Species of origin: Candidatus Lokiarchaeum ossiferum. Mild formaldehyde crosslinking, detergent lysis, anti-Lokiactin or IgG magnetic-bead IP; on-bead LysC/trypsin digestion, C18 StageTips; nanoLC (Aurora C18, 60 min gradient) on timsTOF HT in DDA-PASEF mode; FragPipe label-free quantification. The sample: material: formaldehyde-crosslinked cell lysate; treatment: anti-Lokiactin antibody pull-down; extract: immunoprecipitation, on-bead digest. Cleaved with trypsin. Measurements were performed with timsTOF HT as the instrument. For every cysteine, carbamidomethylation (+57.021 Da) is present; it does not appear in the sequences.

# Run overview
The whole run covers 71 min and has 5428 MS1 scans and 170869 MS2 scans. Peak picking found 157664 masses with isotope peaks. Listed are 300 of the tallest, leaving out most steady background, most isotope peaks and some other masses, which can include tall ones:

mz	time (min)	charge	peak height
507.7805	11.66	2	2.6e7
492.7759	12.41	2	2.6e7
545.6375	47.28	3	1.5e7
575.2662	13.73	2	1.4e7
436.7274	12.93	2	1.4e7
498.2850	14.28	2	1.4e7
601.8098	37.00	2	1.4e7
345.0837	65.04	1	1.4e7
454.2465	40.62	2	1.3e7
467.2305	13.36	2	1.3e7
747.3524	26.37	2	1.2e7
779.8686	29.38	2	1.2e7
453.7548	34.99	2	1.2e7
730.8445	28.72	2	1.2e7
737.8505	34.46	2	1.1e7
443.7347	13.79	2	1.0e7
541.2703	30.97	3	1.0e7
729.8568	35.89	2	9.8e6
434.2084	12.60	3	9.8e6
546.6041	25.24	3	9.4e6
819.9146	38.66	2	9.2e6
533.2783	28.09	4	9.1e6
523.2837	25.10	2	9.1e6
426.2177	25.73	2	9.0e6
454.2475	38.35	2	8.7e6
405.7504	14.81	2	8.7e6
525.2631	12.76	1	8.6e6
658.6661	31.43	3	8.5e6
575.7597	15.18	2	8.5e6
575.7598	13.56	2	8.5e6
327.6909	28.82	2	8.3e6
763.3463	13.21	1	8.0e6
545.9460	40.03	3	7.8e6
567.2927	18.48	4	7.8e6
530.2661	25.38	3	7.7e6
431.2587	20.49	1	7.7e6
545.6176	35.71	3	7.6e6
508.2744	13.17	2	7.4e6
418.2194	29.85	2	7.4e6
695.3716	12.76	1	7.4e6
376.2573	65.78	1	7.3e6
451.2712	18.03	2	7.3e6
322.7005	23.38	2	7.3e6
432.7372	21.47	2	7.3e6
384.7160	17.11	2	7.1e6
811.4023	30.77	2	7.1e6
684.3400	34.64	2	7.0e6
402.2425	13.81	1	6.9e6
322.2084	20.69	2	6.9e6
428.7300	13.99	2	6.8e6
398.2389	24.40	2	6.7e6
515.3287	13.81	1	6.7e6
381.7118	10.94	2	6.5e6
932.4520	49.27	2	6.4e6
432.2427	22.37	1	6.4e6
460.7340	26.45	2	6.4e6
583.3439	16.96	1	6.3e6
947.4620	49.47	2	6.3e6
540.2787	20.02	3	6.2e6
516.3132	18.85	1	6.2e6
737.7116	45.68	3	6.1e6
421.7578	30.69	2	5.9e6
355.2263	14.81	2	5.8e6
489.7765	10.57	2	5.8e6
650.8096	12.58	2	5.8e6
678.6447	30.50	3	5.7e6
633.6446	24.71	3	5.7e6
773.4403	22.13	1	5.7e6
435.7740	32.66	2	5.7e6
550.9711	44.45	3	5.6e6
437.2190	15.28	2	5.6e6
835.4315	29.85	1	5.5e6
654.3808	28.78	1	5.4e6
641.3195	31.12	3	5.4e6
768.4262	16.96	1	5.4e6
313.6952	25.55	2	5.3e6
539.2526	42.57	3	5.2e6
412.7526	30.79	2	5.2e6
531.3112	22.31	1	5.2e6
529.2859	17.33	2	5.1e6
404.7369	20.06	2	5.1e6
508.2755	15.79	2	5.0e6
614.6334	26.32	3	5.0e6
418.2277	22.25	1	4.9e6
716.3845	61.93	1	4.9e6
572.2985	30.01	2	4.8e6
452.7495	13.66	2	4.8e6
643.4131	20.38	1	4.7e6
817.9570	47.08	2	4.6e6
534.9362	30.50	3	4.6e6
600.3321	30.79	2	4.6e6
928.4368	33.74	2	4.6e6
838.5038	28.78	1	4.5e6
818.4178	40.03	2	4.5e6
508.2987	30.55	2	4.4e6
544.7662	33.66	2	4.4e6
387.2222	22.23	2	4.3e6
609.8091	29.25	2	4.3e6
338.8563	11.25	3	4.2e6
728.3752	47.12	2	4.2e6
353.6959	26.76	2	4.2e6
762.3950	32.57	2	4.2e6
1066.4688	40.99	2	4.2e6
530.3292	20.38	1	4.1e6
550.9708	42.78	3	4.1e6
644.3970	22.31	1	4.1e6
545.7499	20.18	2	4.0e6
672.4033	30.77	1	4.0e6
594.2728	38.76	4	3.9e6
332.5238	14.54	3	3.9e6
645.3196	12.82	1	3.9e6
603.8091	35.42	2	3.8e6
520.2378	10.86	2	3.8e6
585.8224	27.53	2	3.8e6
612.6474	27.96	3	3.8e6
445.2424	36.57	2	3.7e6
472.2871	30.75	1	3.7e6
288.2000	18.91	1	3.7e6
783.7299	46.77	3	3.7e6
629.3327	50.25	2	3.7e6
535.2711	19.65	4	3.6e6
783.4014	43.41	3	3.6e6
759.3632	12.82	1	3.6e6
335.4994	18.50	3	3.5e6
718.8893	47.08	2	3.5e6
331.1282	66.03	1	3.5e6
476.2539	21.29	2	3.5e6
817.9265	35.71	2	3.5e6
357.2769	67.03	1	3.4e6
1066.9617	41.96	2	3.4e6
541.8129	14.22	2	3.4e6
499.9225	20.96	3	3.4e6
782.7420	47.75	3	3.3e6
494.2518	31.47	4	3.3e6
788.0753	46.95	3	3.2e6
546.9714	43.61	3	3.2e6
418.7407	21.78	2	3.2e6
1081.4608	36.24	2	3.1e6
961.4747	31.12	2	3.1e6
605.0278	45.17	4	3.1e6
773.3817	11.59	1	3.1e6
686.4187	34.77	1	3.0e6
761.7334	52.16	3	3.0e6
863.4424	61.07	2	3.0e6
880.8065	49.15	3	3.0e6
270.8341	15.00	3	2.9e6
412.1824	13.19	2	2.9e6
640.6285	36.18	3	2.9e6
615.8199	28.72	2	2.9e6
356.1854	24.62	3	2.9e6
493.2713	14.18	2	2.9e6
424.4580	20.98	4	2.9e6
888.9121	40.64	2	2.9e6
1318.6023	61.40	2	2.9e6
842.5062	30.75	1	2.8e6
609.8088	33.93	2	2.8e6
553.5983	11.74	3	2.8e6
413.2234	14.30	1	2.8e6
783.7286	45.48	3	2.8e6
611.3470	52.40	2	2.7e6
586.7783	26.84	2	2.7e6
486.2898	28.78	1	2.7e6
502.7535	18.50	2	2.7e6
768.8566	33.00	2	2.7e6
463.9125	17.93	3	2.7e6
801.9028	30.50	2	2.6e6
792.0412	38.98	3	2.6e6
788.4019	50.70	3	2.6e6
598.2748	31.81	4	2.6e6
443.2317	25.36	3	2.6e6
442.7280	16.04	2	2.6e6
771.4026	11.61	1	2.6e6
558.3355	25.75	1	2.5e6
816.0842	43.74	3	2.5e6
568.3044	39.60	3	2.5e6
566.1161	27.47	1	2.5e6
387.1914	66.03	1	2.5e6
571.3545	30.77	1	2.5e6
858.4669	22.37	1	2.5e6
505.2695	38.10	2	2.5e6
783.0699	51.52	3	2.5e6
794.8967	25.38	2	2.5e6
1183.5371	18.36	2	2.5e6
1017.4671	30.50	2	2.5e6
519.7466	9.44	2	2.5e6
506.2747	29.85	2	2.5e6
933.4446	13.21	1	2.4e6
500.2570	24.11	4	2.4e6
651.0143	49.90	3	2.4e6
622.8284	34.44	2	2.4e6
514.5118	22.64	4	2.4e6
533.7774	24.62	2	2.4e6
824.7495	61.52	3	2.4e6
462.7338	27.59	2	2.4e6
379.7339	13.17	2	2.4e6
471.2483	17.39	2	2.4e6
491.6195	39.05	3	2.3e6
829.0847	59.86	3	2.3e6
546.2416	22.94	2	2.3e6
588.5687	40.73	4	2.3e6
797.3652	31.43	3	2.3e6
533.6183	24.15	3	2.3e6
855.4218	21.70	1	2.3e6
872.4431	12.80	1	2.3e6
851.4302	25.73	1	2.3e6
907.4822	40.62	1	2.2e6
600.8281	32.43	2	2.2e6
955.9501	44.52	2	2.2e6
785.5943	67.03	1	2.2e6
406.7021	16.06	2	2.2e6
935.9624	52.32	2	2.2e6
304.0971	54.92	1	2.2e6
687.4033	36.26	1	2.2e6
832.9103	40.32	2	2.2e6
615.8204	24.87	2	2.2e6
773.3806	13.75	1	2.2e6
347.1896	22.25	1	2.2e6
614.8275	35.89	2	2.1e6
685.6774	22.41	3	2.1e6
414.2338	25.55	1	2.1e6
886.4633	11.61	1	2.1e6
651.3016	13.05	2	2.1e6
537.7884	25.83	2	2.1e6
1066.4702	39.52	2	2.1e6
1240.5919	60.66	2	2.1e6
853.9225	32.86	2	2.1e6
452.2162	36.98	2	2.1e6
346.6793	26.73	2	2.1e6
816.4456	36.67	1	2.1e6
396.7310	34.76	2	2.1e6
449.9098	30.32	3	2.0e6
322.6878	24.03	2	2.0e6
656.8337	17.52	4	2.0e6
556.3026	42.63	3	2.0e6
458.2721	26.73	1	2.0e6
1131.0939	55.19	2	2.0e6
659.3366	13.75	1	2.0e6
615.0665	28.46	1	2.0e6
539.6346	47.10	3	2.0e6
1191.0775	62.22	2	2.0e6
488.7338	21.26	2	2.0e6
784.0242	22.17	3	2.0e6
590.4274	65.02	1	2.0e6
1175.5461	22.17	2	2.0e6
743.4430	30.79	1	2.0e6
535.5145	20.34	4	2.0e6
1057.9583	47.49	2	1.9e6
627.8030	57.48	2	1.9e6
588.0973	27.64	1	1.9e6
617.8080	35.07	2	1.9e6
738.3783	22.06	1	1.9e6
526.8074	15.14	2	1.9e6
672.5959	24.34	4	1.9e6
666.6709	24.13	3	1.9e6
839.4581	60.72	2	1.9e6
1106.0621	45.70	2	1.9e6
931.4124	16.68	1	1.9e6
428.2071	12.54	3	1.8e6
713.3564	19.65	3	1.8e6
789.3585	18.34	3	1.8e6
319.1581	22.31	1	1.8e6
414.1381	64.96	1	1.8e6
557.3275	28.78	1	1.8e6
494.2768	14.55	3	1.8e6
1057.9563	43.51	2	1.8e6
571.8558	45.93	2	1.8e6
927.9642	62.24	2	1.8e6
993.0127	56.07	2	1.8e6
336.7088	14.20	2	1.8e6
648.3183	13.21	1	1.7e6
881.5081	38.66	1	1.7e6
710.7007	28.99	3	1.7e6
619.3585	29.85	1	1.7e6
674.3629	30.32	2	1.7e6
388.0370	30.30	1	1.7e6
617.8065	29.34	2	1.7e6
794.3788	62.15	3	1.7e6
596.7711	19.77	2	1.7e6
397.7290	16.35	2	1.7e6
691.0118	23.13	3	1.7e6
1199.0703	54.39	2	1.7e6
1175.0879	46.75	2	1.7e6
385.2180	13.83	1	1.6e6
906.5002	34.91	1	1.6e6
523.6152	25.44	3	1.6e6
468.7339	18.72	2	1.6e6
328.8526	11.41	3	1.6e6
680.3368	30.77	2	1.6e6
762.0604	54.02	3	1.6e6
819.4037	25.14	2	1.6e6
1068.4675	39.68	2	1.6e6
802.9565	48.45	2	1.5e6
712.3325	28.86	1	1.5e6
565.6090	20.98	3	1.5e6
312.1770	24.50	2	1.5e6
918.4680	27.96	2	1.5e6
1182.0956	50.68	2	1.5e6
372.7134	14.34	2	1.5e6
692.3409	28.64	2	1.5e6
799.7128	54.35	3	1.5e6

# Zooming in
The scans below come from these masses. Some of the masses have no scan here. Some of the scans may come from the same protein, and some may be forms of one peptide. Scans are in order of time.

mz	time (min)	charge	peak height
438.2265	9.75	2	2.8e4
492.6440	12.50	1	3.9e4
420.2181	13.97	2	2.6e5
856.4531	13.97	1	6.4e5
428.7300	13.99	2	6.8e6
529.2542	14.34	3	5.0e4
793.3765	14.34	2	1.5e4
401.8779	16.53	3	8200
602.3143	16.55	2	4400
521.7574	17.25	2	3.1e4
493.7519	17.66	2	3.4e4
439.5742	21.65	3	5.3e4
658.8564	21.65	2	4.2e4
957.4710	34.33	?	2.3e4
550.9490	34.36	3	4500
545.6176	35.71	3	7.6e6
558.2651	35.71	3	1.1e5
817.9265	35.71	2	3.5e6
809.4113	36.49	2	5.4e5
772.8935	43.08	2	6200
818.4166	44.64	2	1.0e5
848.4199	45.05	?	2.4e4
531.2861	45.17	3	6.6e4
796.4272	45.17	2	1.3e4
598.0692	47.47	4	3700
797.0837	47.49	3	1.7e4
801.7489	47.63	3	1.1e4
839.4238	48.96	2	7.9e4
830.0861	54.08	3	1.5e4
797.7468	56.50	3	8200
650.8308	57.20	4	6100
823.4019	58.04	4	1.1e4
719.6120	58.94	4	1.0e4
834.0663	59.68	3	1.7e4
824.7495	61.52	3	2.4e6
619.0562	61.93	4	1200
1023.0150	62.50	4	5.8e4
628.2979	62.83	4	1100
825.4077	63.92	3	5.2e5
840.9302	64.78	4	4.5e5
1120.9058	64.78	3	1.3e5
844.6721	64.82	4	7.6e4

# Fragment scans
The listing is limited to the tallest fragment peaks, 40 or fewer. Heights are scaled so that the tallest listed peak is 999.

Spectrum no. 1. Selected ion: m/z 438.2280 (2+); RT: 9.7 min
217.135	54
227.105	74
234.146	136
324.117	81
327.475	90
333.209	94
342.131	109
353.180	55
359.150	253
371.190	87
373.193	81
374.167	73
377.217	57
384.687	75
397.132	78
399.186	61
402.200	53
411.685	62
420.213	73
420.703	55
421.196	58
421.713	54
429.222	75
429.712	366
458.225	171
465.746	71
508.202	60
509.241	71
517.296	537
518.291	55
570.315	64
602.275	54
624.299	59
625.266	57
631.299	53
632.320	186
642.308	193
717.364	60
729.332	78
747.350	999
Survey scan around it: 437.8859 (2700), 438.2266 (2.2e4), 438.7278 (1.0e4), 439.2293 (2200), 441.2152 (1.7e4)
Interpreted peaks:
mz,ion
234.146,y2 +SK
333.209,y3 +V
517.296,y5 +PS
632.320,y6 +D
747.350,y7 +D
359.150,b3 +KDD
642.308,b6 +PSV
729.332,b7 +S
227.105,b2-17
342.131,b3-17
624.299,b6-18
429.222,precursor-18^2
429.712,precursor-17^2
371.190,PSVS internal
399.186,DPSV internal
Best match: KDDPSVSK [99%]

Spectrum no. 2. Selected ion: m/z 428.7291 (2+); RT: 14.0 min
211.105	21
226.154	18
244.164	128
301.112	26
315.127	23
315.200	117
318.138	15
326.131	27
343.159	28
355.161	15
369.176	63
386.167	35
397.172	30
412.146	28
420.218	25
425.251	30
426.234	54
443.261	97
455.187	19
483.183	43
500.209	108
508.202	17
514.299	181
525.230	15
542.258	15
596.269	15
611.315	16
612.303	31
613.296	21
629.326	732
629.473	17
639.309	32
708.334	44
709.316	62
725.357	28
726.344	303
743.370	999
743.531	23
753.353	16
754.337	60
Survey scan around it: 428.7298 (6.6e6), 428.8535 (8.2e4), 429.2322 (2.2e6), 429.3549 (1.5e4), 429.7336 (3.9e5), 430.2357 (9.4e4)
Interpreted peaks:
mz,ion
244.164,y2 +PK
315.200,y3 +A
443.261,y4 +Q
514.299,y5 +A
629.326,y6 +D
743.370,y7 +N
343.159,b3 +LND
542.258,b5 +AQ
613.296,b6 +A
226.154,y2-18
425.251,y4-18
426.234,y4-17
611.315,y6-18
612.303,y6-17
725.357,y7-18
726.344,y7-17
211.105,b2-17
326.131,b3-17
397.172,b4-17
525.230,b5-17
596.269,b6-17
420.218,precursor-17^2
315.127,DAQ internal
386.167,DAQA internal
Best match: LNDAQAPK [99%]

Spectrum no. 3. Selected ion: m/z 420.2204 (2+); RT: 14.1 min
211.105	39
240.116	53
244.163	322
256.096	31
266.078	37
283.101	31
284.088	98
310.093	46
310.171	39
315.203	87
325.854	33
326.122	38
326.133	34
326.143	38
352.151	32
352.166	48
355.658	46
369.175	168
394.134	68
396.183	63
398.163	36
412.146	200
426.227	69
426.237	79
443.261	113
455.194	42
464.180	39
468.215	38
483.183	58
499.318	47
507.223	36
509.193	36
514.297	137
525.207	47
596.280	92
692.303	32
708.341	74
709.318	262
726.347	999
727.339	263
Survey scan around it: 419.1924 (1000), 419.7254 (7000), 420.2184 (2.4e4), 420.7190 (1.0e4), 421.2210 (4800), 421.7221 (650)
Compared with scan 2, the neutral mass is about 17.02 Da lighter. Shared peaks include scan 2's y2, y3, y4 and y5. Shifted by that mass: that scan's b3 to 326.133, y7 to 726.347.
Interpreted peaks:
mz,ion
244.163,y2 +PK
315.203,y3 +A
443.261,y4 +Q
514.297,y5 +A
726.347,y7 +N[Ammonia-loss]D
211.105,b2 +LN[Ammonia-loss]
326.133,b3 +D
426.237,y4-17
708.341,y7-18
709.318,y7-17
507.223,b5-18
284.088,N[Ammonia-loss]DA internal
412.146,N[Ammonia-loss]DAQ internal
Best match: LN[Ammonia-loss]DAQAPK [75%]

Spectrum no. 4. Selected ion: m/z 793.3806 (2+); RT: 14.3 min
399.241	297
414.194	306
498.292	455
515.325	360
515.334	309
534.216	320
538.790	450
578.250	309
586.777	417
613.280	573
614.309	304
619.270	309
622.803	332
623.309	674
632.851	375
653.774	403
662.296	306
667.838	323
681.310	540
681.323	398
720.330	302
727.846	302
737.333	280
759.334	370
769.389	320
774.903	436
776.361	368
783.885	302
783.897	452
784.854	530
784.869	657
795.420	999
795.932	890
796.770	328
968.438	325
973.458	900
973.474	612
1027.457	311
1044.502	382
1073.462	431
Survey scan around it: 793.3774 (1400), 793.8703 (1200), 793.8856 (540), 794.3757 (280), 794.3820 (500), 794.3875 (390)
Interpreted peaks:
mz,ion
619.270,y5
973.458,y8 +PKE
1044.502,y9 +A
586.777,y10^2 +Q
414.194,b4
720.330,b13^2
1027.457,y9-17
784.869,precursor-17^2
Best match: LNDAQAPKEEDNNK [55%]

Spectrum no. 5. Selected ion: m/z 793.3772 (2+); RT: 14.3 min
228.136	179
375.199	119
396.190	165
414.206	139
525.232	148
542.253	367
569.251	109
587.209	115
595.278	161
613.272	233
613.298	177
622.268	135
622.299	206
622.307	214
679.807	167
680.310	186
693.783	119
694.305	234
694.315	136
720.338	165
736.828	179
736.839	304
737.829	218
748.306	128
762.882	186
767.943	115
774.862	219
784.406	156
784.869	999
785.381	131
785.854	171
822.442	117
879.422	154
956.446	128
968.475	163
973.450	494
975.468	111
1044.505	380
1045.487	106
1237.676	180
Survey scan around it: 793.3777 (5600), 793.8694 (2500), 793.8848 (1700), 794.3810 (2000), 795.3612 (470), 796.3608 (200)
Compared with scan 2, this peptide measures about 729.30 Da heavier. The peaks in common include scan 2's b5 and b6. Moved by the same mass: that scan's y2 to 973.450 (y8 here), y3 to 1044.505 (y9 here).
Interpreted peaks:
mz,ion
375.199,y3 +NNK
748.306,y6 +EED
973.450,y8 +PK
1044.505,y9 +A
622.299,y11^2 +AQ
679.807,y12^2 +D
736.839,y13^2 +N
228.136,b2 +LN
414.206,b4 +DA
542.253,b5 +Q
613.298,b6 +A
956.446,y8-17
396.190,b4-18
525.232,b5-17
595.278,b6-18
784.869,precursor-17^2
680.310,y12^2 M+1
Best match: LNDAQAPKEEDNNK [99%]

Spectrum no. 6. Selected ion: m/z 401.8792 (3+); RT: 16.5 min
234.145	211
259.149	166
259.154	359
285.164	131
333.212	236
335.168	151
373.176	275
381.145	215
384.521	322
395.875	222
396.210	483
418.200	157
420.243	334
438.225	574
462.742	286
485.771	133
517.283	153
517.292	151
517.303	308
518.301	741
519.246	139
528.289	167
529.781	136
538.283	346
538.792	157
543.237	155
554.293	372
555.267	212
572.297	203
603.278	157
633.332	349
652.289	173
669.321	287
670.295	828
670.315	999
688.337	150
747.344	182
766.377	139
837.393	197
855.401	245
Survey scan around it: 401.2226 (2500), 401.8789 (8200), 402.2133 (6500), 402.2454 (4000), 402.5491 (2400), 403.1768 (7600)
Against scan 1, this peptide measures about 328.17 Da heavier. Shared peaks include that scan's y2, y3, y5 and y7.
Interpreted peaks:
mz,ion
234.145,y2 +SK
333.212,y3 +V
420.243,y4 +S
517.303,y5 +P
259.154,y5^2
747.344,y7 +DD
438.225,y8^2 +K
538.283,y10^2 +SL
572.297,b5
485.771,y9-18^2
529.781,y10-17^2
554.293,b5-18
555.267,b5-17
669.321,b6-18
670.295,b6-17
335.168,b6-18^2
766.377,b7-18
395.875,precursor-18^3
396.210,precursor-17^3
Best match: QSLKDDPSVSK [99%]

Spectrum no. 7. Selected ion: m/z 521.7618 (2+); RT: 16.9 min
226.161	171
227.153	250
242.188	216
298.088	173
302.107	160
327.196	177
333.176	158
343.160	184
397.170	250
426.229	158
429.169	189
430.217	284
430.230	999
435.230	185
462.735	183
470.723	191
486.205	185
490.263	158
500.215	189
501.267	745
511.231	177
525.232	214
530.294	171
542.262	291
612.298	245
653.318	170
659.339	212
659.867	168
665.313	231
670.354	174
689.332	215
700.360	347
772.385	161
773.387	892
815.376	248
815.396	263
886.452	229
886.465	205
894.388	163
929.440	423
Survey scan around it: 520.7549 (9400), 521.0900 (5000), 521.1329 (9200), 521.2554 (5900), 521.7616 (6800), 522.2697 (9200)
Compared with scan 2, the neutral mass is about 186.07 Da heavier. Shared peaks include scan 2's b3 and b5. Moved by the same mass: scan 2's y2 to 430.230 (y4 here), y3 to 501.267 (y5 here), y5 to 700.360 (y7 here), y6 to 815.396 (y8 here), y7 to 929.440 (y9 here).
Interpreted peaks:
mz,ion
333.176,y3 +KAD
430.230,y4 +P
501.267,y5 +A
700.360,y7 +AQ
815.396,y8 +D
929.440,y9 +N
343.160,b3 +LND
542.262,b5 +AQ
612.298,y6-17
397.170,b4-17
525.232,b5-17
Best match: LNDAQAPKAD [99%]

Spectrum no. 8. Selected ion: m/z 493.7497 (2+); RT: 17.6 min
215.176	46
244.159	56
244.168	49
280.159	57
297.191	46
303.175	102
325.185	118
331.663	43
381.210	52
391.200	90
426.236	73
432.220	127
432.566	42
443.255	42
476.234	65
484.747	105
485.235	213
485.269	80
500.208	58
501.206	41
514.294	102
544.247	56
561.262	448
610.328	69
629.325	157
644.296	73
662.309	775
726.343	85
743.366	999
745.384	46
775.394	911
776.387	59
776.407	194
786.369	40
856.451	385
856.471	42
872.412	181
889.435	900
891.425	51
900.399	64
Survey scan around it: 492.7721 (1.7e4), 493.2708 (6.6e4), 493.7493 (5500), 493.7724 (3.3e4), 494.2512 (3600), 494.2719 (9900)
Interpreted peaks:
mz,ion
303.175,y2 +QR
432.220,y3 +E
561.262,y4 +E
662.309,y5 +T
775.394,y6 +L
889.435,y7 +N
325.185,b3 +PNL
426.236,b4 +T
644.296,y5-18
872.412,y7-17
297.191,a3
484.747,precursor-18^2
485.235,precursor-17^2
Best match: PNLTEEQR [99%]

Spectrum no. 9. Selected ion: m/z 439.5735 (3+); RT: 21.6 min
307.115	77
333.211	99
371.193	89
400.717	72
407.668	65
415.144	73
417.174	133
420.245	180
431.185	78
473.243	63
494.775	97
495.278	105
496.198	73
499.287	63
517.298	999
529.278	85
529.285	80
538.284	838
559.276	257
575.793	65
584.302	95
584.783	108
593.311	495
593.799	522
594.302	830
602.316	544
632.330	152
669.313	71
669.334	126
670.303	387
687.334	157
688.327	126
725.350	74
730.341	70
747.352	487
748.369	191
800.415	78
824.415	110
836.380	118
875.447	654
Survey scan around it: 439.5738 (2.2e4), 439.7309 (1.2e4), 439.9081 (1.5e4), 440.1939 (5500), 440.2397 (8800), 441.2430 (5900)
Against scan 6, the neutral mass is about 113.08 Da heavier. The peaks in common include scan 6's y3, y4, y5, y7 and y10^2. Shifted by that mass, divided by the ion's charge: that scan's y8^2 to 494.775 (y9^2 here).
Interpreted peaks:
mz,ion
333.211,y3 +VSK
420.245,y4 +S
517.298,y5 +P
632.330,y6 +D
747.352,y7 +D
875.447,y8 +K
494.775,y9^2 +L
538.284,y10^2 +S
602.316,y11^2 +Q
800.415,b7
400.717,b7^2
499.287,y5-18
529.278,y10-18^2
593.311,y11-18^2
593.799,y11-17^2
371.193,PSVS internal
415.144,DDPS internal
495.278,y9^2 M+1
Best match: IQSLKDDPSVSK [99%]

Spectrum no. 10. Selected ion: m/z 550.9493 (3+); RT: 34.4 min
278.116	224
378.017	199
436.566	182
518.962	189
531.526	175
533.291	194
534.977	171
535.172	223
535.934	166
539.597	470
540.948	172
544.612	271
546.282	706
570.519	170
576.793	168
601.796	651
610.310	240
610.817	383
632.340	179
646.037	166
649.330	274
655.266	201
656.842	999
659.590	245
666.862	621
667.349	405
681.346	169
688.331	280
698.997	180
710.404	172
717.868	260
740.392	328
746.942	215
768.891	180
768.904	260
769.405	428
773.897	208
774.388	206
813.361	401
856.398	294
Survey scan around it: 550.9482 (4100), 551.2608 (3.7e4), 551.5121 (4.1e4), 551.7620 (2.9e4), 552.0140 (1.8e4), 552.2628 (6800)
Interpreted peaks:
mz,ion
533.291,y5
546.282,y10^2
610.310,y11^2 +Q
666.862,y12^2 +I
740.392,y13^2 +F
768.904,y14^2 +G
601.796,y11-17^2
769.405,y14^2 M+1
Best match: NGFIQSLKDDP[Oxidation]SVSK [35%]

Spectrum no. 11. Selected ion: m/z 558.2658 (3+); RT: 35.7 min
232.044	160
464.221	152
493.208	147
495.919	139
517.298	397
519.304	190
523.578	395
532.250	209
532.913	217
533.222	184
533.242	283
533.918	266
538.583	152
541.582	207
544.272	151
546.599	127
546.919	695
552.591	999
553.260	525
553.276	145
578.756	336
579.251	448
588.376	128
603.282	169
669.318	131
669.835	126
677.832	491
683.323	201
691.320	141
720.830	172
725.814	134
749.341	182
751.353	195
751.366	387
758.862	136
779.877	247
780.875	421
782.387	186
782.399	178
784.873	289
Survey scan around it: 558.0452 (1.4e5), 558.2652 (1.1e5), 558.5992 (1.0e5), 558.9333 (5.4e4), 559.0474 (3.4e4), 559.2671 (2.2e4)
Interpreted peaks:
mz,ion
517.298,y5
677.832,y12^2
751.366,y13^2 +F
779.877,y14^2 +G
578.756,b10^2
669.318,y12-17^2
552.591,precursor-17^3
Best match: NGFIQSLKDDPSVSK with a calcium ion in place of two protons (+37.947 Da); the site is not settled [40%]

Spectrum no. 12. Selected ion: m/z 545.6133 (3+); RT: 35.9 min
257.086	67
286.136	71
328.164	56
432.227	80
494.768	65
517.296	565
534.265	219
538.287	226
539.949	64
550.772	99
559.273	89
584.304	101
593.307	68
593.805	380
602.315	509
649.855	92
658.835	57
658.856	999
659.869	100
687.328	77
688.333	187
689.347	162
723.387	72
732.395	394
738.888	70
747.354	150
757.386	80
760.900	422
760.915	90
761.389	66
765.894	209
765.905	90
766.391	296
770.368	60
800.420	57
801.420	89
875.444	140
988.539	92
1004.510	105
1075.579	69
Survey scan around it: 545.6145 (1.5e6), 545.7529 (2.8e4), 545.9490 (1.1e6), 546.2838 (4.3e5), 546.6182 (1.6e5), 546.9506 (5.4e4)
Compared with scan 9, this peptide measures about 318.12 Da heavier. Recurring here: scan 9's y5, y7, y8, y9^2, y10^2 and y11^2.
Interpreted peaks:
mz,ion
517.296,y5
747.354,y7 +DD
875.444,y8 +K
988.539,y9 +L
494.768,y9^2
1075.579,y10 +S
538.287,y10^2
602.315,y11^2 +Q
658.856,y12^2 +I
732.395,y13^2 +F
760.900,y14^2 +G
432.227,b4
593.307,y11-18^2
593.805,y11-17^2
649.855,y12-18^2
723.387,y13-18^2
550.772,b10-18^2
539.949,precursor-17^3
Best match: NGFIQSLKDDPSVSK [99%]

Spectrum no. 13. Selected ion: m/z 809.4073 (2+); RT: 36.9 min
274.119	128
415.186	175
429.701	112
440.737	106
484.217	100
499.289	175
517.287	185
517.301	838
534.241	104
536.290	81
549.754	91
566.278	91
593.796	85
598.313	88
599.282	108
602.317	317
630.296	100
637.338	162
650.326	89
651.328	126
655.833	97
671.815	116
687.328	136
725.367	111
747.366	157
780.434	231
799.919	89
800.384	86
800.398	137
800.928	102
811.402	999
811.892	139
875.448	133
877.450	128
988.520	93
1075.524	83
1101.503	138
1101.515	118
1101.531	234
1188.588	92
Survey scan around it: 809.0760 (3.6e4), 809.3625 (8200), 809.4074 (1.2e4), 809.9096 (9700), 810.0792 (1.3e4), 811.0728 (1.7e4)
Interpreted peaks:
mz,ion
517.301,y5
747.366,y7 +DD
875.448,y8 +K
988.520,y9 +L
602.317,y11^2 +QS
630.296,b6
1101.515,b10
499.289,y5-18
593.796,y11-17^2
725.367,b7-18
274.119,a3
800.398,precursor-18^2
Best match: N[Ammonia-loss]GFIQSLKDDPSVSK [30%]; else NGFIQ[Ammonia-loss]SLKDDPSVSK [10%]
The fragments leave the site open.

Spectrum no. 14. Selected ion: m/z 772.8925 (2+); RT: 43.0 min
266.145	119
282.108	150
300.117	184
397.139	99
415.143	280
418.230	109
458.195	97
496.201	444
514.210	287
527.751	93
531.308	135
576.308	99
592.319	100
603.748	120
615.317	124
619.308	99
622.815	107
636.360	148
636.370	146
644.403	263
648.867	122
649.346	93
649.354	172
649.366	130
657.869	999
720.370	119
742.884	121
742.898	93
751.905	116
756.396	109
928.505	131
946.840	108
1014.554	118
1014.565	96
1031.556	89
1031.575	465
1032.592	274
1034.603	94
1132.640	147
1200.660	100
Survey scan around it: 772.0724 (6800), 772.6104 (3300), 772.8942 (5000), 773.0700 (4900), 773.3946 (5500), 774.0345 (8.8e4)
Interpreted peaks:
mz,ion
418.230,y4
531.308,y5 +L
644.403,y6 +I
1031.575,y9 +SK[Carbamyl]E
657.869,y12^2 +PSV
415.143,b4
514.210,b5 +V
1014.554,y9-17
1200.660,y11-17
648.867,y12-18^2
649.354,y12-17^2
397.139,b4-18
496.201,b5-18
300.117,a3
649.366,y12-18^2 M+1
Best match: DDPSVSK[Carbamyl]EILAEAK [40%]

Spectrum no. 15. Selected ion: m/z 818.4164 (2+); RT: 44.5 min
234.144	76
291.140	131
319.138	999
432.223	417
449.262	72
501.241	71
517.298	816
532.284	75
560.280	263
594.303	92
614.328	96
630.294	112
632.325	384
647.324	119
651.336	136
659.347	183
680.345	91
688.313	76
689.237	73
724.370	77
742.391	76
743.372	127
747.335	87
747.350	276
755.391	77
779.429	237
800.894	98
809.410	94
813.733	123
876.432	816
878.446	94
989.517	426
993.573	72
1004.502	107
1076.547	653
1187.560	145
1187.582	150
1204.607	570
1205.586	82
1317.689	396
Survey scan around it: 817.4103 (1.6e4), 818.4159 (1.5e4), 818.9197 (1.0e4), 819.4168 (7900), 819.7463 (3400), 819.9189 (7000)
Interpreted peaks: nothing assigned
Best match: no reliable match

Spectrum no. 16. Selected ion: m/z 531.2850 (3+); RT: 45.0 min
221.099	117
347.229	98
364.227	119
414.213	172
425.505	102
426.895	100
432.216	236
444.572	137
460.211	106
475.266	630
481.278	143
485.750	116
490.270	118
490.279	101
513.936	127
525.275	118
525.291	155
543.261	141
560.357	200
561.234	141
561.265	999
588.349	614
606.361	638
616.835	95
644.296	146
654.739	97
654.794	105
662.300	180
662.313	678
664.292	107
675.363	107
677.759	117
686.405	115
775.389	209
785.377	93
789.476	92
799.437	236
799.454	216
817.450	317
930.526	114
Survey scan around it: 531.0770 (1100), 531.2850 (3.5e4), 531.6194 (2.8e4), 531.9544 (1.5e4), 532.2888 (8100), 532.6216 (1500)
Compared with scan 8, this peptide measures about 605.35 Da heavier. Recurring here: scan 8's y3, y4, y5 and y6. Shifted by that mass: that scan's b3 to 930.526 (b8 here).
Interpreted peaks:
mz,ion
432.216,y3 +EQR
561.265,y4 +E
662.313,y5 +T
775.389,y6 +L
675.363,y11^2
606.361,b5
817.450,b7 +PN
930.526,b8 +L
414.213,y3-18
543.261,y4-18
644.296,y5-18
475.266,b4-18
588.349,b5-18
799.454,b7-18
525.275,precursor-18^3
Best match: EILHLPNLTEEQR [99%]

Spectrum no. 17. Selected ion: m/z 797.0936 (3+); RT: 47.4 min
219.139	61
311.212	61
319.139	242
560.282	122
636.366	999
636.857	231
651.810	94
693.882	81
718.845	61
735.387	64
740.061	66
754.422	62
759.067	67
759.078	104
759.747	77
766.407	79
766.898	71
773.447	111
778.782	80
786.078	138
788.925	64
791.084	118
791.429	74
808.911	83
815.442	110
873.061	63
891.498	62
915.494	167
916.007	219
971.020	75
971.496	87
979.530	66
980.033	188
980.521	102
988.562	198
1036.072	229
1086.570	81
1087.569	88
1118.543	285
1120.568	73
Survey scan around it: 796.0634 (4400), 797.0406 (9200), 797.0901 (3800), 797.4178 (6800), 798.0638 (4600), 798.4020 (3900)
Relative to scan 12, the neutral mass is about 754.44 Da heavier. Shifted by that mass, divided by the ion's charge: scan 12's y10^2 to 915.494 (y17^2 here), y11^2 to 979.530 (y18^2 here), y12^2 to 1036.072 (y19^2 here).
Interpreted peaks:
mz,ion
773.447,y7
988.562,y9 +SK
636.366,y12^2 +PSV
693.882,y13^2 +D
815.442,y15^2 +KD
915.494,y17^2 +SL
979.530,y18^2 +Q
1036.072,y19^2 +I
759.078,y21^3 +GF
319.139,b3 +NGF
560.282,b5 +IQ
1118.543,b10
651.810,b12^2 +PS
808.911,b15^2 +VSK
1086.570,b20^2
971.020,y18-17^2
791.084,precursor-18^3
791.429,precursor-17^3
Best match: NGFIQSLKDDPSVSKEILAEAK [90%]

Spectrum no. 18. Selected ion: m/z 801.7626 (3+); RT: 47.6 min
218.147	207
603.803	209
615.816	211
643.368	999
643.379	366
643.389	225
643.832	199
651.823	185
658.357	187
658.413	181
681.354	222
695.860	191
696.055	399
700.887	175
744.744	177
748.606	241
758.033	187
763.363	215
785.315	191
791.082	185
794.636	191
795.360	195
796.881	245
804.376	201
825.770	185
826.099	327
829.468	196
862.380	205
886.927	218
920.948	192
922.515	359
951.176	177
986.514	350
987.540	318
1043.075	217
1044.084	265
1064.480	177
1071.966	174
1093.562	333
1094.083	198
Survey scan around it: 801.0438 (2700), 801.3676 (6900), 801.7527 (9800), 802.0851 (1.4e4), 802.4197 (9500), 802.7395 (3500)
Interpreted peaks:
mz,ion
218.147,y2 +AK
658.413,y6
643.368,y12^2
700.887,y13^2 +D
922.515,y17^2
1043.075,y19^2 +IQ
744.744,y20^3 +F
651.823,b12^2
986.514,b18^2
1093.562,b20^2 +AE[Methyl]
Best match: NGFIQSLKDDPSVSKEILAE[Methyl]AK [35%]

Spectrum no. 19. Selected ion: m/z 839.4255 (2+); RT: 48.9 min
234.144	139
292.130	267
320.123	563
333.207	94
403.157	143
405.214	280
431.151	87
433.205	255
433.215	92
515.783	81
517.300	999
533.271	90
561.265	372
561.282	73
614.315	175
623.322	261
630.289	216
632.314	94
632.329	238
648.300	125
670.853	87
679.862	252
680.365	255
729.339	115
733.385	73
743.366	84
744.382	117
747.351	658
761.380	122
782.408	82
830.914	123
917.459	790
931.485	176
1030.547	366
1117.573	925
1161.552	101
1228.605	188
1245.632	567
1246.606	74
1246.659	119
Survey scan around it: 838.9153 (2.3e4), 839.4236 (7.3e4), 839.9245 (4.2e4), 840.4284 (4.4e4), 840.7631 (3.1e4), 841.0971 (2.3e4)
Relative to scan 12, this peptide measures about 43.02 Da heavier. The peaks in common include scan 12's y5 and y7. Moved by the same mass, divided by the ion's charge: that scan's y12^2 to 680.365, y14^2 to 782.408.
Interpreted peaks:
mz,ion
234.144,y2 +SK
333.207,y3 +V
517.300,y5 +PS
632.329,y6 +D
747.351,y7 +D
1246.606,y11
680.365,y12^2 +I
782.408,y14^2 +GF
931.485,b8
1161.552,b10 +DD
614.315,y6-18
729.339,y7-18
1228.605,y11-18
630.289,b6-17
743.366,b7-17
830.914,precursor-17^2
Best match: NGFIQSLK[Carbamyl]DDPSVSK [85%]

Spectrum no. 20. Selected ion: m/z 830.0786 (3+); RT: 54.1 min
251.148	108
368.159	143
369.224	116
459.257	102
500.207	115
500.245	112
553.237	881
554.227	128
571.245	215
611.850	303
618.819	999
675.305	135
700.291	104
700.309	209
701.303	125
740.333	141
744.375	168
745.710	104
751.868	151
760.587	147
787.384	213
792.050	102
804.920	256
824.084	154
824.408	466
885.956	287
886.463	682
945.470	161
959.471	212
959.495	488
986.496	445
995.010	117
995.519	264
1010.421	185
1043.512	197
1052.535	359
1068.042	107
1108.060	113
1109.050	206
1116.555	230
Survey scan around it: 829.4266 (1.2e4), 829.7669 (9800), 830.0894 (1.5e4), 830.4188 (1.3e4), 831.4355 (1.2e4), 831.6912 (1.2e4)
Interpreted peaks: nothing assigned
Best match: no reliable match

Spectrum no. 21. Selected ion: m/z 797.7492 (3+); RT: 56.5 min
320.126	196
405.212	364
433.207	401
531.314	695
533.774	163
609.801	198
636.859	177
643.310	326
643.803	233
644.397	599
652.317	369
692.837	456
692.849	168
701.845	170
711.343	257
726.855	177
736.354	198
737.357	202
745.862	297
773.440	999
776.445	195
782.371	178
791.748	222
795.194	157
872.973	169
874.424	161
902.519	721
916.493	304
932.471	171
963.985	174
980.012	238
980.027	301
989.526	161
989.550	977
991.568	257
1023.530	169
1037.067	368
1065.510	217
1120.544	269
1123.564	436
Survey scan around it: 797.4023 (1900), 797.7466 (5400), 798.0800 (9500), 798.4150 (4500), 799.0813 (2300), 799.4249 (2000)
Interpreted peaks: nothing assigned
Best match: none found

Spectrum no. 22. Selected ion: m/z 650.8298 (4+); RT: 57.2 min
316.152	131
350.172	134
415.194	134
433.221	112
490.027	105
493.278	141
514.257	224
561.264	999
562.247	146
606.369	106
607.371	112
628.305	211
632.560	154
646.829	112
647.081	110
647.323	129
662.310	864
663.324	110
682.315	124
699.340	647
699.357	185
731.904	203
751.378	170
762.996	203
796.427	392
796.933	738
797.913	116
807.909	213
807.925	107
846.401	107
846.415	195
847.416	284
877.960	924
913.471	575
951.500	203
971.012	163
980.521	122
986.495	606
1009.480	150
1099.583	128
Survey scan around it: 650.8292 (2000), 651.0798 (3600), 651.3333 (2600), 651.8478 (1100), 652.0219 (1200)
Interpreted peaks:
mz,ion
561.264,y4
662.310,y5 +T
986.495,y8 +PNL
1099.583,y9 +L
731.904,y12^2 +ILH
796.427,y13^2 +E
877.960,y14^2 +Y
951.500,y15^2 +F
514.257,b4
628.305,b5 +N
699.340,b6 +A
350.172,b6^2
846.415,b7 +F
1009.480,b8 +Y
751.378,b12^2
807.925,b13^2 +L
913.471,b15^2 +PN
415.194,y3-17
682.315,b6-17
493.278,EILH internal
796.933,y13^2 M+1
Best match: KEQQNAFYEILHLPNLTEEQR [99%]

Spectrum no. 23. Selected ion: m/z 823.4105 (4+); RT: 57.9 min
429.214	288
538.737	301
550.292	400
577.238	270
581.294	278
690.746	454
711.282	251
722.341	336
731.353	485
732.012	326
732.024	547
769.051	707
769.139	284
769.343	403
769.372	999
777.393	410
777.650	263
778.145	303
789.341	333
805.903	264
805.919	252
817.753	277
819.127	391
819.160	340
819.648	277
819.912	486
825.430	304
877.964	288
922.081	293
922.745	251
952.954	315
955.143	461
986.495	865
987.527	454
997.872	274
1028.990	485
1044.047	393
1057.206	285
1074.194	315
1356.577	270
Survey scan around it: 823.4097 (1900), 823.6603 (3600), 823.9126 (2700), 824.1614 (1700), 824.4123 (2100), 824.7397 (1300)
Interpreted peaks:
mz,ion
986.495,y8
550.292,y9^2 +L
877.964,y14^2
1044.047,y17^2 +NAF
429.214,b4
Best match: ADNKFNKEQQNAFYEILHLPNLTEEQR at M+1 [30%]

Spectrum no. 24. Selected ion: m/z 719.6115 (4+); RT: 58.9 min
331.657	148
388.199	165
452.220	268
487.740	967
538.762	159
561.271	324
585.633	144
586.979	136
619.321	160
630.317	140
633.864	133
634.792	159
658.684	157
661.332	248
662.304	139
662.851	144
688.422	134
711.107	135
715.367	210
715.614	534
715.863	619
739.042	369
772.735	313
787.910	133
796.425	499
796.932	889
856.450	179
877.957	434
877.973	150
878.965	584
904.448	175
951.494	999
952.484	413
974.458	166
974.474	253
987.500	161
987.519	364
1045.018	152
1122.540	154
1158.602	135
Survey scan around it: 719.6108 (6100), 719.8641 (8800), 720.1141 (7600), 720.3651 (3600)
Interpreted peaks:
mz,ion
561.271,y4
662.304,y5 +T
331.657,y5^2
388.199,y6^2 +L
796.425,y13^2
877.957,y14^2 +Y
585.633,y14^3
951.494,y15^2 +F
739.042,y18^3 +QNA
661.332,b5
452.220,b7^2 +QN
974.474,b8 +A
487.740,b8^2
787.910,y13-17^2
715.367,precursor-17^4
715.614,precursor-17^4 M+1
715.863,precursor-17^4 M+2
796.932,y13^2 M+1
Best match: FNK[Methyl]EQQNAFYEILHLPNLTEEQR [20%]; else FNKE[Methyl]QQNAFYEILHLPNLTEEQR [20%]
The fragments leave the site open.

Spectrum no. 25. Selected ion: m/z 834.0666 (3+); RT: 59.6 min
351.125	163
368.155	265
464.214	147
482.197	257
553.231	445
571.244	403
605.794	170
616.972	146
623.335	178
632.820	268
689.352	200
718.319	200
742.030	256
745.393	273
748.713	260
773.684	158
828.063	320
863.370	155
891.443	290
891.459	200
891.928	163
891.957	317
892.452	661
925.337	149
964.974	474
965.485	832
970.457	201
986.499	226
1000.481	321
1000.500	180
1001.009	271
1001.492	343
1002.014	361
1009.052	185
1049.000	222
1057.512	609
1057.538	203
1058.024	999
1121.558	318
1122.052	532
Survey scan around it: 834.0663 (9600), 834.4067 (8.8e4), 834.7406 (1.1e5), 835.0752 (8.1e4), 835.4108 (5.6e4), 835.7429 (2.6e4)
Interpreted peaks: nothing assigned
Best match: no reliable match

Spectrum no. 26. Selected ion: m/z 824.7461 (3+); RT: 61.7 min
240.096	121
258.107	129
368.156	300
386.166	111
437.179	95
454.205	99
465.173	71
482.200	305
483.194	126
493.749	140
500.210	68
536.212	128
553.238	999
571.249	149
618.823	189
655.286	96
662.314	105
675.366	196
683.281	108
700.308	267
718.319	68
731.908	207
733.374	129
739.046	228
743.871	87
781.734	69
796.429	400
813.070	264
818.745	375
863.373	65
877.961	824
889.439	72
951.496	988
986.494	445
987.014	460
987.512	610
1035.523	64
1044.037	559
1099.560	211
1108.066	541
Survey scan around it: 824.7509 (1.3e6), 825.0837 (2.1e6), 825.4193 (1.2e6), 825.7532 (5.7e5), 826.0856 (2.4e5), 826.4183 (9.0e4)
Against scan 22, the neutral mass is about 128.07 Da lighter. Recurring here: that scan's y5, y8, y12^2, y13^2, y14^2 and y15^2. Moved by the same mass, divided by the ion's charge: that scan's b13^2 to 743.871 (b12^2 here).
Interpreted peaks:
mz,ion
662.314,y5
889.439,y7 +NL
986.494,y8 +P
493.749,y8^2
618.823,y10^2 +HL
675.366,y11^2 +L
731.908,y12^2 +I
796.429,y13^2 +E
877.961,y14^2 +Y
951.496,y15^2 +F
987.014,y16^2 +A
1044.037,y17^2 +N
1108.066,y18^2 +Q
739.046,y18^3
781.734,y19^3 +Q
258.107,b2 +EQ
386.166,b3 +Q
500.210,b4 +N
571.249,b5 +A
718.319,b6 +F
743.871,b12^2
1035.523,y17-17^2
240.096,b2-18
368.156,b3-18
482.200,b4-18
553.238,b5-18
700.308,b6-18
863.373,b7-18
818.745,precursor-18^3
987.512,y16^2 M+1
Best match: EQQNAFYEILHLPNLTEEQR [99%]

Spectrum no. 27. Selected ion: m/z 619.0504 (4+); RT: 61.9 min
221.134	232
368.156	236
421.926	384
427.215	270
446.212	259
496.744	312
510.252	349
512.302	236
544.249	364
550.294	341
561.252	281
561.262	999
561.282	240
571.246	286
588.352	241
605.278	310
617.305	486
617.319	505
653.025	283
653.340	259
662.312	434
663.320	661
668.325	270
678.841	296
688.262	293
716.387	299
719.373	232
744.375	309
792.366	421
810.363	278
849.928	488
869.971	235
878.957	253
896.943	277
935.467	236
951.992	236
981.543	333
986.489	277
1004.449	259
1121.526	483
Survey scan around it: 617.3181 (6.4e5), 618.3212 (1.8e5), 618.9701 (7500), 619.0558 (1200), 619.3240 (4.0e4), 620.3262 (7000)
Interpreted peaks:
mz,ion
561.262,y4
662.312,y5 +T
986.489,y8 +PNL
550.294,y9^2 +L
571.246,b5
368.156,b3-18
896.943,b15-18^2
663.320,y5 M+1
Best match: EQQNAFYEILHLPNLTEEQR at M+1 [20%]; else EQQN[Deamidated]AFYEILHLPNLTEEQR [5%]

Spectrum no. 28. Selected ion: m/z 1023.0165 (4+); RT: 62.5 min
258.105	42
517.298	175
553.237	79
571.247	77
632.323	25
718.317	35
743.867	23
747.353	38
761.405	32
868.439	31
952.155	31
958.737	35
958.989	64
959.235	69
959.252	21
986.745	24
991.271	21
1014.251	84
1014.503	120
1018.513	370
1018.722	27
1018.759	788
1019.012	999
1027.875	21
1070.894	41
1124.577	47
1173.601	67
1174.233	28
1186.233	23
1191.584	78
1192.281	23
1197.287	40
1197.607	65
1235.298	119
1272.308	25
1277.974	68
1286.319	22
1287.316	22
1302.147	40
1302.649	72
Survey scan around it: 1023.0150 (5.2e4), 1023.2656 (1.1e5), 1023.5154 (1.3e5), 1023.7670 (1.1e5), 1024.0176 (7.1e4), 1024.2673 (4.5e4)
Interpreted peaks:
mz,ion
517.298,y5
632.323,y6 +D
747.353,y7 +D
1302.147,y23^2
868.439,y23^3
1124.577,y29^3
1173.601,y30^3 +F
1197.287,y31^3 +A
1235.298,y32^3 +N
1277.974,y33^3 +Q
958.737,y33^4
258.105,b2 +EQ
571.247,b5 +QNA
718.317,b6 +F
743.867,b12^2
1191.584,b30^3
553.237,b5-18
1018.513,precursor-18^4
1018.759,precursor-17^4
958.989,y33^4 M+1
959.235,y33^4 M+2
1019.012,precursor-17^4 M+1
1302.649,y23^2 M+1
Best match: EQQNAFYEILHLPNLTEEQRN[Deamidated]GFIQSLKDDPSVSK [50%]; else EQQNAFYEILHLPNLTEEQRNGFIQSLKDDPSVSK at M+1 [10%]; else EQQNAFYEILHLPN[Deamidated]LTEEQRNGFIQSLKDDPSVSK [10%]; else EQQNAFYEILHLPNLTEEQRNGFIQ[Deamidated]SLKDDPSVSK [10%]

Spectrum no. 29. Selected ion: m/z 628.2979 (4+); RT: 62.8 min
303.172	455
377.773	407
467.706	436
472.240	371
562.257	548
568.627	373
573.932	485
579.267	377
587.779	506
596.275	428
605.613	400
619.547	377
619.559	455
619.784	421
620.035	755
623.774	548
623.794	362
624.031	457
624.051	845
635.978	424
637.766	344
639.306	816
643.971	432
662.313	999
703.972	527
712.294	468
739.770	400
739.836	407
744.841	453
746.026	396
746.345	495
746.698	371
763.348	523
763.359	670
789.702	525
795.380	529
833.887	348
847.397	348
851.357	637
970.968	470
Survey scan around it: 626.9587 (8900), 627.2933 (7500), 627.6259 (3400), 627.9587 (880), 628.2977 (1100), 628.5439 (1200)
Interpreted peaks: nothing assigned
Best match: no confident match

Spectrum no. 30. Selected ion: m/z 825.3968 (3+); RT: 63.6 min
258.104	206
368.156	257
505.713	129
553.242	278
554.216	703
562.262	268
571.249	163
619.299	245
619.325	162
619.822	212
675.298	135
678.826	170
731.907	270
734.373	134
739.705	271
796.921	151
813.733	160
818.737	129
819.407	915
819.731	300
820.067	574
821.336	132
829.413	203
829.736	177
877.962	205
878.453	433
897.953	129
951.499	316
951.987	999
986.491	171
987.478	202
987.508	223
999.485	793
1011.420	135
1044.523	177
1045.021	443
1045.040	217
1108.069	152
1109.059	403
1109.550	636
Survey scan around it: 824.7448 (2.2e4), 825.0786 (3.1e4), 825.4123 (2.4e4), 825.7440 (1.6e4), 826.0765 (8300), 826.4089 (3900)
Interpreted peaks:
mz,ion
987.478,y8
796.921,y13^2
878.453,y14^2 +Y
951.987,y15^2 +F
987.508,y16^2 +A
1045.021,y17^2 +N[Deamidated]
1109.059,y18^2 +Q
739.705,y18^3
368.156,b3-18
819.407,precursor-18^3
819.731,precursor-17^3
820.067,precursor-17^3 M+1
Best match: EQQN[Deamidated]AFYEILHLPN[Deamidated]LTEEQR [35%]; else EQQN[Deamidated]AFYEILHLPNLTEEQ[Deamidated]R [30%]; else EQQNAFYEILHLPN[Deamidated]LTEEQR at M+1 [20%]

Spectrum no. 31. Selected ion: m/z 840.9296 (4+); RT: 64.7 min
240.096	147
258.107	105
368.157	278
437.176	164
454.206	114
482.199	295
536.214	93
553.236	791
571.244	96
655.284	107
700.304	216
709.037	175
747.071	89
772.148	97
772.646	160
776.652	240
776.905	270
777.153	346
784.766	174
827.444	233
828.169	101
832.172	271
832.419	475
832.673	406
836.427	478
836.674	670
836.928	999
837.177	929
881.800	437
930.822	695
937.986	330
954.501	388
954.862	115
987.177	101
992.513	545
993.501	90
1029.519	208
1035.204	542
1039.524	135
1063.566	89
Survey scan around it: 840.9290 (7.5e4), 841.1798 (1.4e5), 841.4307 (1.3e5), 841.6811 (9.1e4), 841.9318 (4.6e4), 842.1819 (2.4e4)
Against scan 26, the neutral mass is about 888.47 Da heavier. The peaks in common include scan 26's b2 and b5. Shifted by that mass, divided by the ion's charge: scan 26's y8^2 to 937.986 (y16^2 here), y18^3 to 1035.204 (y26^3 here).
Interpreted peaks:
mz,ion
937.986,y16^2
709.037,y18^3 +HL
827.444,y21^3 +EIL
881.800,y22^3 +Y
930.822,y23^3 +F
954.501,y24^3 +A
992.513,y25^3 +N
1035.204,y26^3 +Q
776.652,y26^4
258.107,b2 +EQ
571.244,b5 +QNA
240.096,b2-18
368.157,b3-18
482.199,b4-18
553.236,b5-18
700.304,b6-18
836.427,precursor-18^4
836.674,precursor-17^4
776.905,y26^4 M+1
777.153,y26^4 M+2
836.928,precursor-17^4 M+1
837.177,precursor-17^4 M+2
Best match: EQQNAFYEILHLPNLTEEQRN[Deamidated]GFIQSLK [55%]; else EQQNAFYEILHLPN[Deamidated]LTEEQRNGFIQSLK [10%]; else EQQNAFYEILHLPNLTEEQRNGFIQ[Deamidated]SLK [10%]; else EQQNAFYEILHLPNLTEEQ[Deamidated]RNGFIQSLK [10%]
The fragments leave the site open.

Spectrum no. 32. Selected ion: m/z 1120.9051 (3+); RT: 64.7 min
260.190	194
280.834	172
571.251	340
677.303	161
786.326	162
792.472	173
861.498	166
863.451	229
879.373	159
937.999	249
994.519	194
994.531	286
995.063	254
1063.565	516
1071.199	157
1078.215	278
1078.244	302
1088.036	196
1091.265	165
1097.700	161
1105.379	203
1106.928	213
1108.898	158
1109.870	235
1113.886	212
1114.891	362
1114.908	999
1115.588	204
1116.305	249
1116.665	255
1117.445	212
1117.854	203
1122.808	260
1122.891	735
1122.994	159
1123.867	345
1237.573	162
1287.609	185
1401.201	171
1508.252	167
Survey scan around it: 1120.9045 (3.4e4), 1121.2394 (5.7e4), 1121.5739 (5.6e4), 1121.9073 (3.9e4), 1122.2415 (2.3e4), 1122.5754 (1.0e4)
Interpreted peaks:
mz,ion
792.472,y7
937.999,y16^2
994.531,y17^2 +L
571.251,b5
1114.891,precursor-18^3
Best match: EQQNAFYEILHLPNLTEEQRN[Deamidated]GFIQSLK [35%]

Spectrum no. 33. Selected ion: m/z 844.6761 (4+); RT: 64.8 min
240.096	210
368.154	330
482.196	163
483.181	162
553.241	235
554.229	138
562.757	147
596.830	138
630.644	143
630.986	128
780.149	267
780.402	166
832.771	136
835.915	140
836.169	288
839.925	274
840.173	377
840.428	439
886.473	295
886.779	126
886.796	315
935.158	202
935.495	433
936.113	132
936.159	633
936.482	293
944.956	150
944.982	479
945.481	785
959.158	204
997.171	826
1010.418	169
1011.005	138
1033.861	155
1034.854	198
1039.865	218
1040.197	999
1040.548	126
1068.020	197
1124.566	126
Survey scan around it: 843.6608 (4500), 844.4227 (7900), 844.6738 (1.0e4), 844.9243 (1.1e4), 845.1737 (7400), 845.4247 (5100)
Interpreted peaks:
mz,ion
945.481,y16^2
886.796,y22^3
1040.197,y26^3
780.402,y26^4
1010.418,b8
936.482,y16-18^2
240.096,b2-18
368.154,b3-18
482.196,b4-18
483.181,b4-17
553.241,b5-18
554.229,b5-17
840.173,precursor-18^4
840.428,precursor-17^4
Best match: EQQNAFYEILHLP[Oxidation]NLTEEQRNGFIQSLK [30%]

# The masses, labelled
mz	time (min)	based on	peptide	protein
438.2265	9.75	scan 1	KDDPSVSK	spa of Staphylococcus aureus, a contaminant
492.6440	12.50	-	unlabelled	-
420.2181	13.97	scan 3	LN[Ammonia-loss]DAQAPK (uncertain)	spa of Staphylococcus aureus, a contaminant, if the peptide is right
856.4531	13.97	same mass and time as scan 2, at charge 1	LNDAQAPK	spa of Staphylococcus aureus, a contaminant
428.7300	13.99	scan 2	LNDAQAPK	spa of Staphylococcus aureus, a contaminant
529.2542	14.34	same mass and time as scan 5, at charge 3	LNDAQAPKEEDNNK	spa of Staphylococcus aureus, a contaminant
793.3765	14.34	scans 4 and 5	LNDAQAPKEEDNNK	spa of Staphylococcus aureus, a contaminant
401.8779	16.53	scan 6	QSLKDDPSVSK	spa of Staphylococcus aureus, a contaminant
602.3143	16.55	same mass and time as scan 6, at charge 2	QSLKDDPSVSK	spa of Staphylococcus aureus, a contaminant
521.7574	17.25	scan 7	LNDAQAPKAD	spa of Staphylococcus aureus, a contaminant
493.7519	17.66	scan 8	PNLTEEQR	spa of Staphylococcus aureus, a contaminant
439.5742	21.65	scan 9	IQSLKDDPSVSK	spa of Staphylococcus aureus, a contaminant
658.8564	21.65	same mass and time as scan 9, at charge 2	IQSLKDDPSVSK	spa of Staphylococcus aureus, a contaminant
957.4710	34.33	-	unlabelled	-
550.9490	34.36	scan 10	NGFIQSLKDDP[Oxidation]SVSK (only a guess)	spa of Staphylococcus aureus, a contaminant, if the peptide is right
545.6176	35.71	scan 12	NGFIQSLKDDPSVSK	spa of Staphylococcus aureus, a contaminant
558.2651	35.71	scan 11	NGFIQSLKDDPSVSK and a calcium ion in place of two protons (+37.947 Da), position not fixed by the fragments (only a guess)	spa of Staphylococcus aureus, a contaminant, if the peptide is right
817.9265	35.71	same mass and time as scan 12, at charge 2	NGFIQSLKDDPSVSK	spa of Staphylococcus aureus, a contaminant
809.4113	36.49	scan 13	N[Ammonia-loss]GFIQSLKDDPSVSK (only a guess)	spa of Staphylococcus aureus, a contaminant, if the peptide is right
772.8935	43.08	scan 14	DDPSVSK[Carbamyl]EILAEAK (only a guess)	spa of Staphylococcus aureus, a contaminant, if the peptide is right
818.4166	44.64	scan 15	unlabelled	-
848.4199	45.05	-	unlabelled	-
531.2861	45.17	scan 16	EILHLPNLTEEQR	spa of Staphylococcus aureus, a contaminant
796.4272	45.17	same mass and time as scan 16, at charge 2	EILHLPNLTEEQR	spa of Staphylococcus aureus, a contaminant
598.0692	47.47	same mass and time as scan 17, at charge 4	NGFIQSLKDDPSVSKEILAEAK	spa of Staphylococcus aureus, a contaminant
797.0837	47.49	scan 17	NGFIQSLKDDPSVSKEILAEAK	spa of Staphylococcus aureus, a contaminant
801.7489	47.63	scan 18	NGFIQSLKDDPSVSKEILAE[Methyl]AK (only a guess)	spa of Staphylococcus aureus, a contaminant, if the peptide is right
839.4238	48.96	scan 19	NGFIQSLK[Carbamyl]DDPSVSK	spa of Staphylococcus aureus, a contaminant
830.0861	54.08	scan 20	unlabelled	-
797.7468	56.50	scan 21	unlabelled	-
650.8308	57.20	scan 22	KEQQNAFYEILHLPNLTEEQR	spa of Staphylococcus aureus, a contaminant
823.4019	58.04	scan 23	ADNKFNKEQQNAFYEILHLPNLTEEQR at M+1 (only a guess)	spa of Staphylococcus aureus, a contaminant, if the peptide is right
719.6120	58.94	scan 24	FNK[Methyl]EQQNAFYEILHLPNLTEEQR (only a guess)	spa of Staphylococcus aureus, a contaminant, if the peptide is right
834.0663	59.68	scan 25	unlabelled	-
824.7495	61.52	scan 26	EQQNAFYEILHLPNLTEEQR	spa of Staphylococcus aureus, a contaminant
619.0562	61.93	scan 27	EQQNAFYEILHLPNLTEEQR at M+1 (only a guess)	spa of Staphylococcus aureus, a contaminant, if the peptide is right
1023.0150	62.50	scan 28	EQQNAFYEILHLPNLTEEQRN[Deamidated]GFIQSLKDDPSVSK (only a guess)	spa of Staphylococcus aureus, a contaminant, if the peptide is right
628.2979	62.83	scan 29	unlabelled	-
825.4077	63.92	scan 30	EQQN[Deamidated]AFYEILHLPN[Deamidated]LTEEQR (modification uncertain)	spa of Staphylococcus aureus, a contaminant
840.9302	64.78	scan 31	EQQNAFYEILHLPNLTEEQRN[Deamidated]GFIQSLK (site uncertain)	spa of Staphylococcus aureus, a contaminant
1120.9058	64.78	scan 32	EQQNAFYEILHLPNLTEEQRN[Deamidated]GFIQSLK (only a guess)	spa of Staphylococcus aureus, a contaminant, if the peptide is right
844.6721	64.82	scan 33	EQQNAFYEILHLP[Oxidation]NLTEEQRNGFIQSLK (only a guess)	spa of Staphylococcus aureus, a contaminant, if the peptide is right

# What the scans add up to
- Scans 1, 2, 5, 6, 7, 8, 9, 12, 16, 17, 19, 22, 26, 30 and 31: 13 peptides of Immunoglobulin G-binding protein A (spa, P38507, Staphylococcus aureus), a common contaminant. These scans cover residues 262-271, 276-318 and 320-333 of its 508 residues. Scans 3, 4, 10, 11, 13, 14, 18, 23, 24, 27, 28, 32 and 33 may belong here too.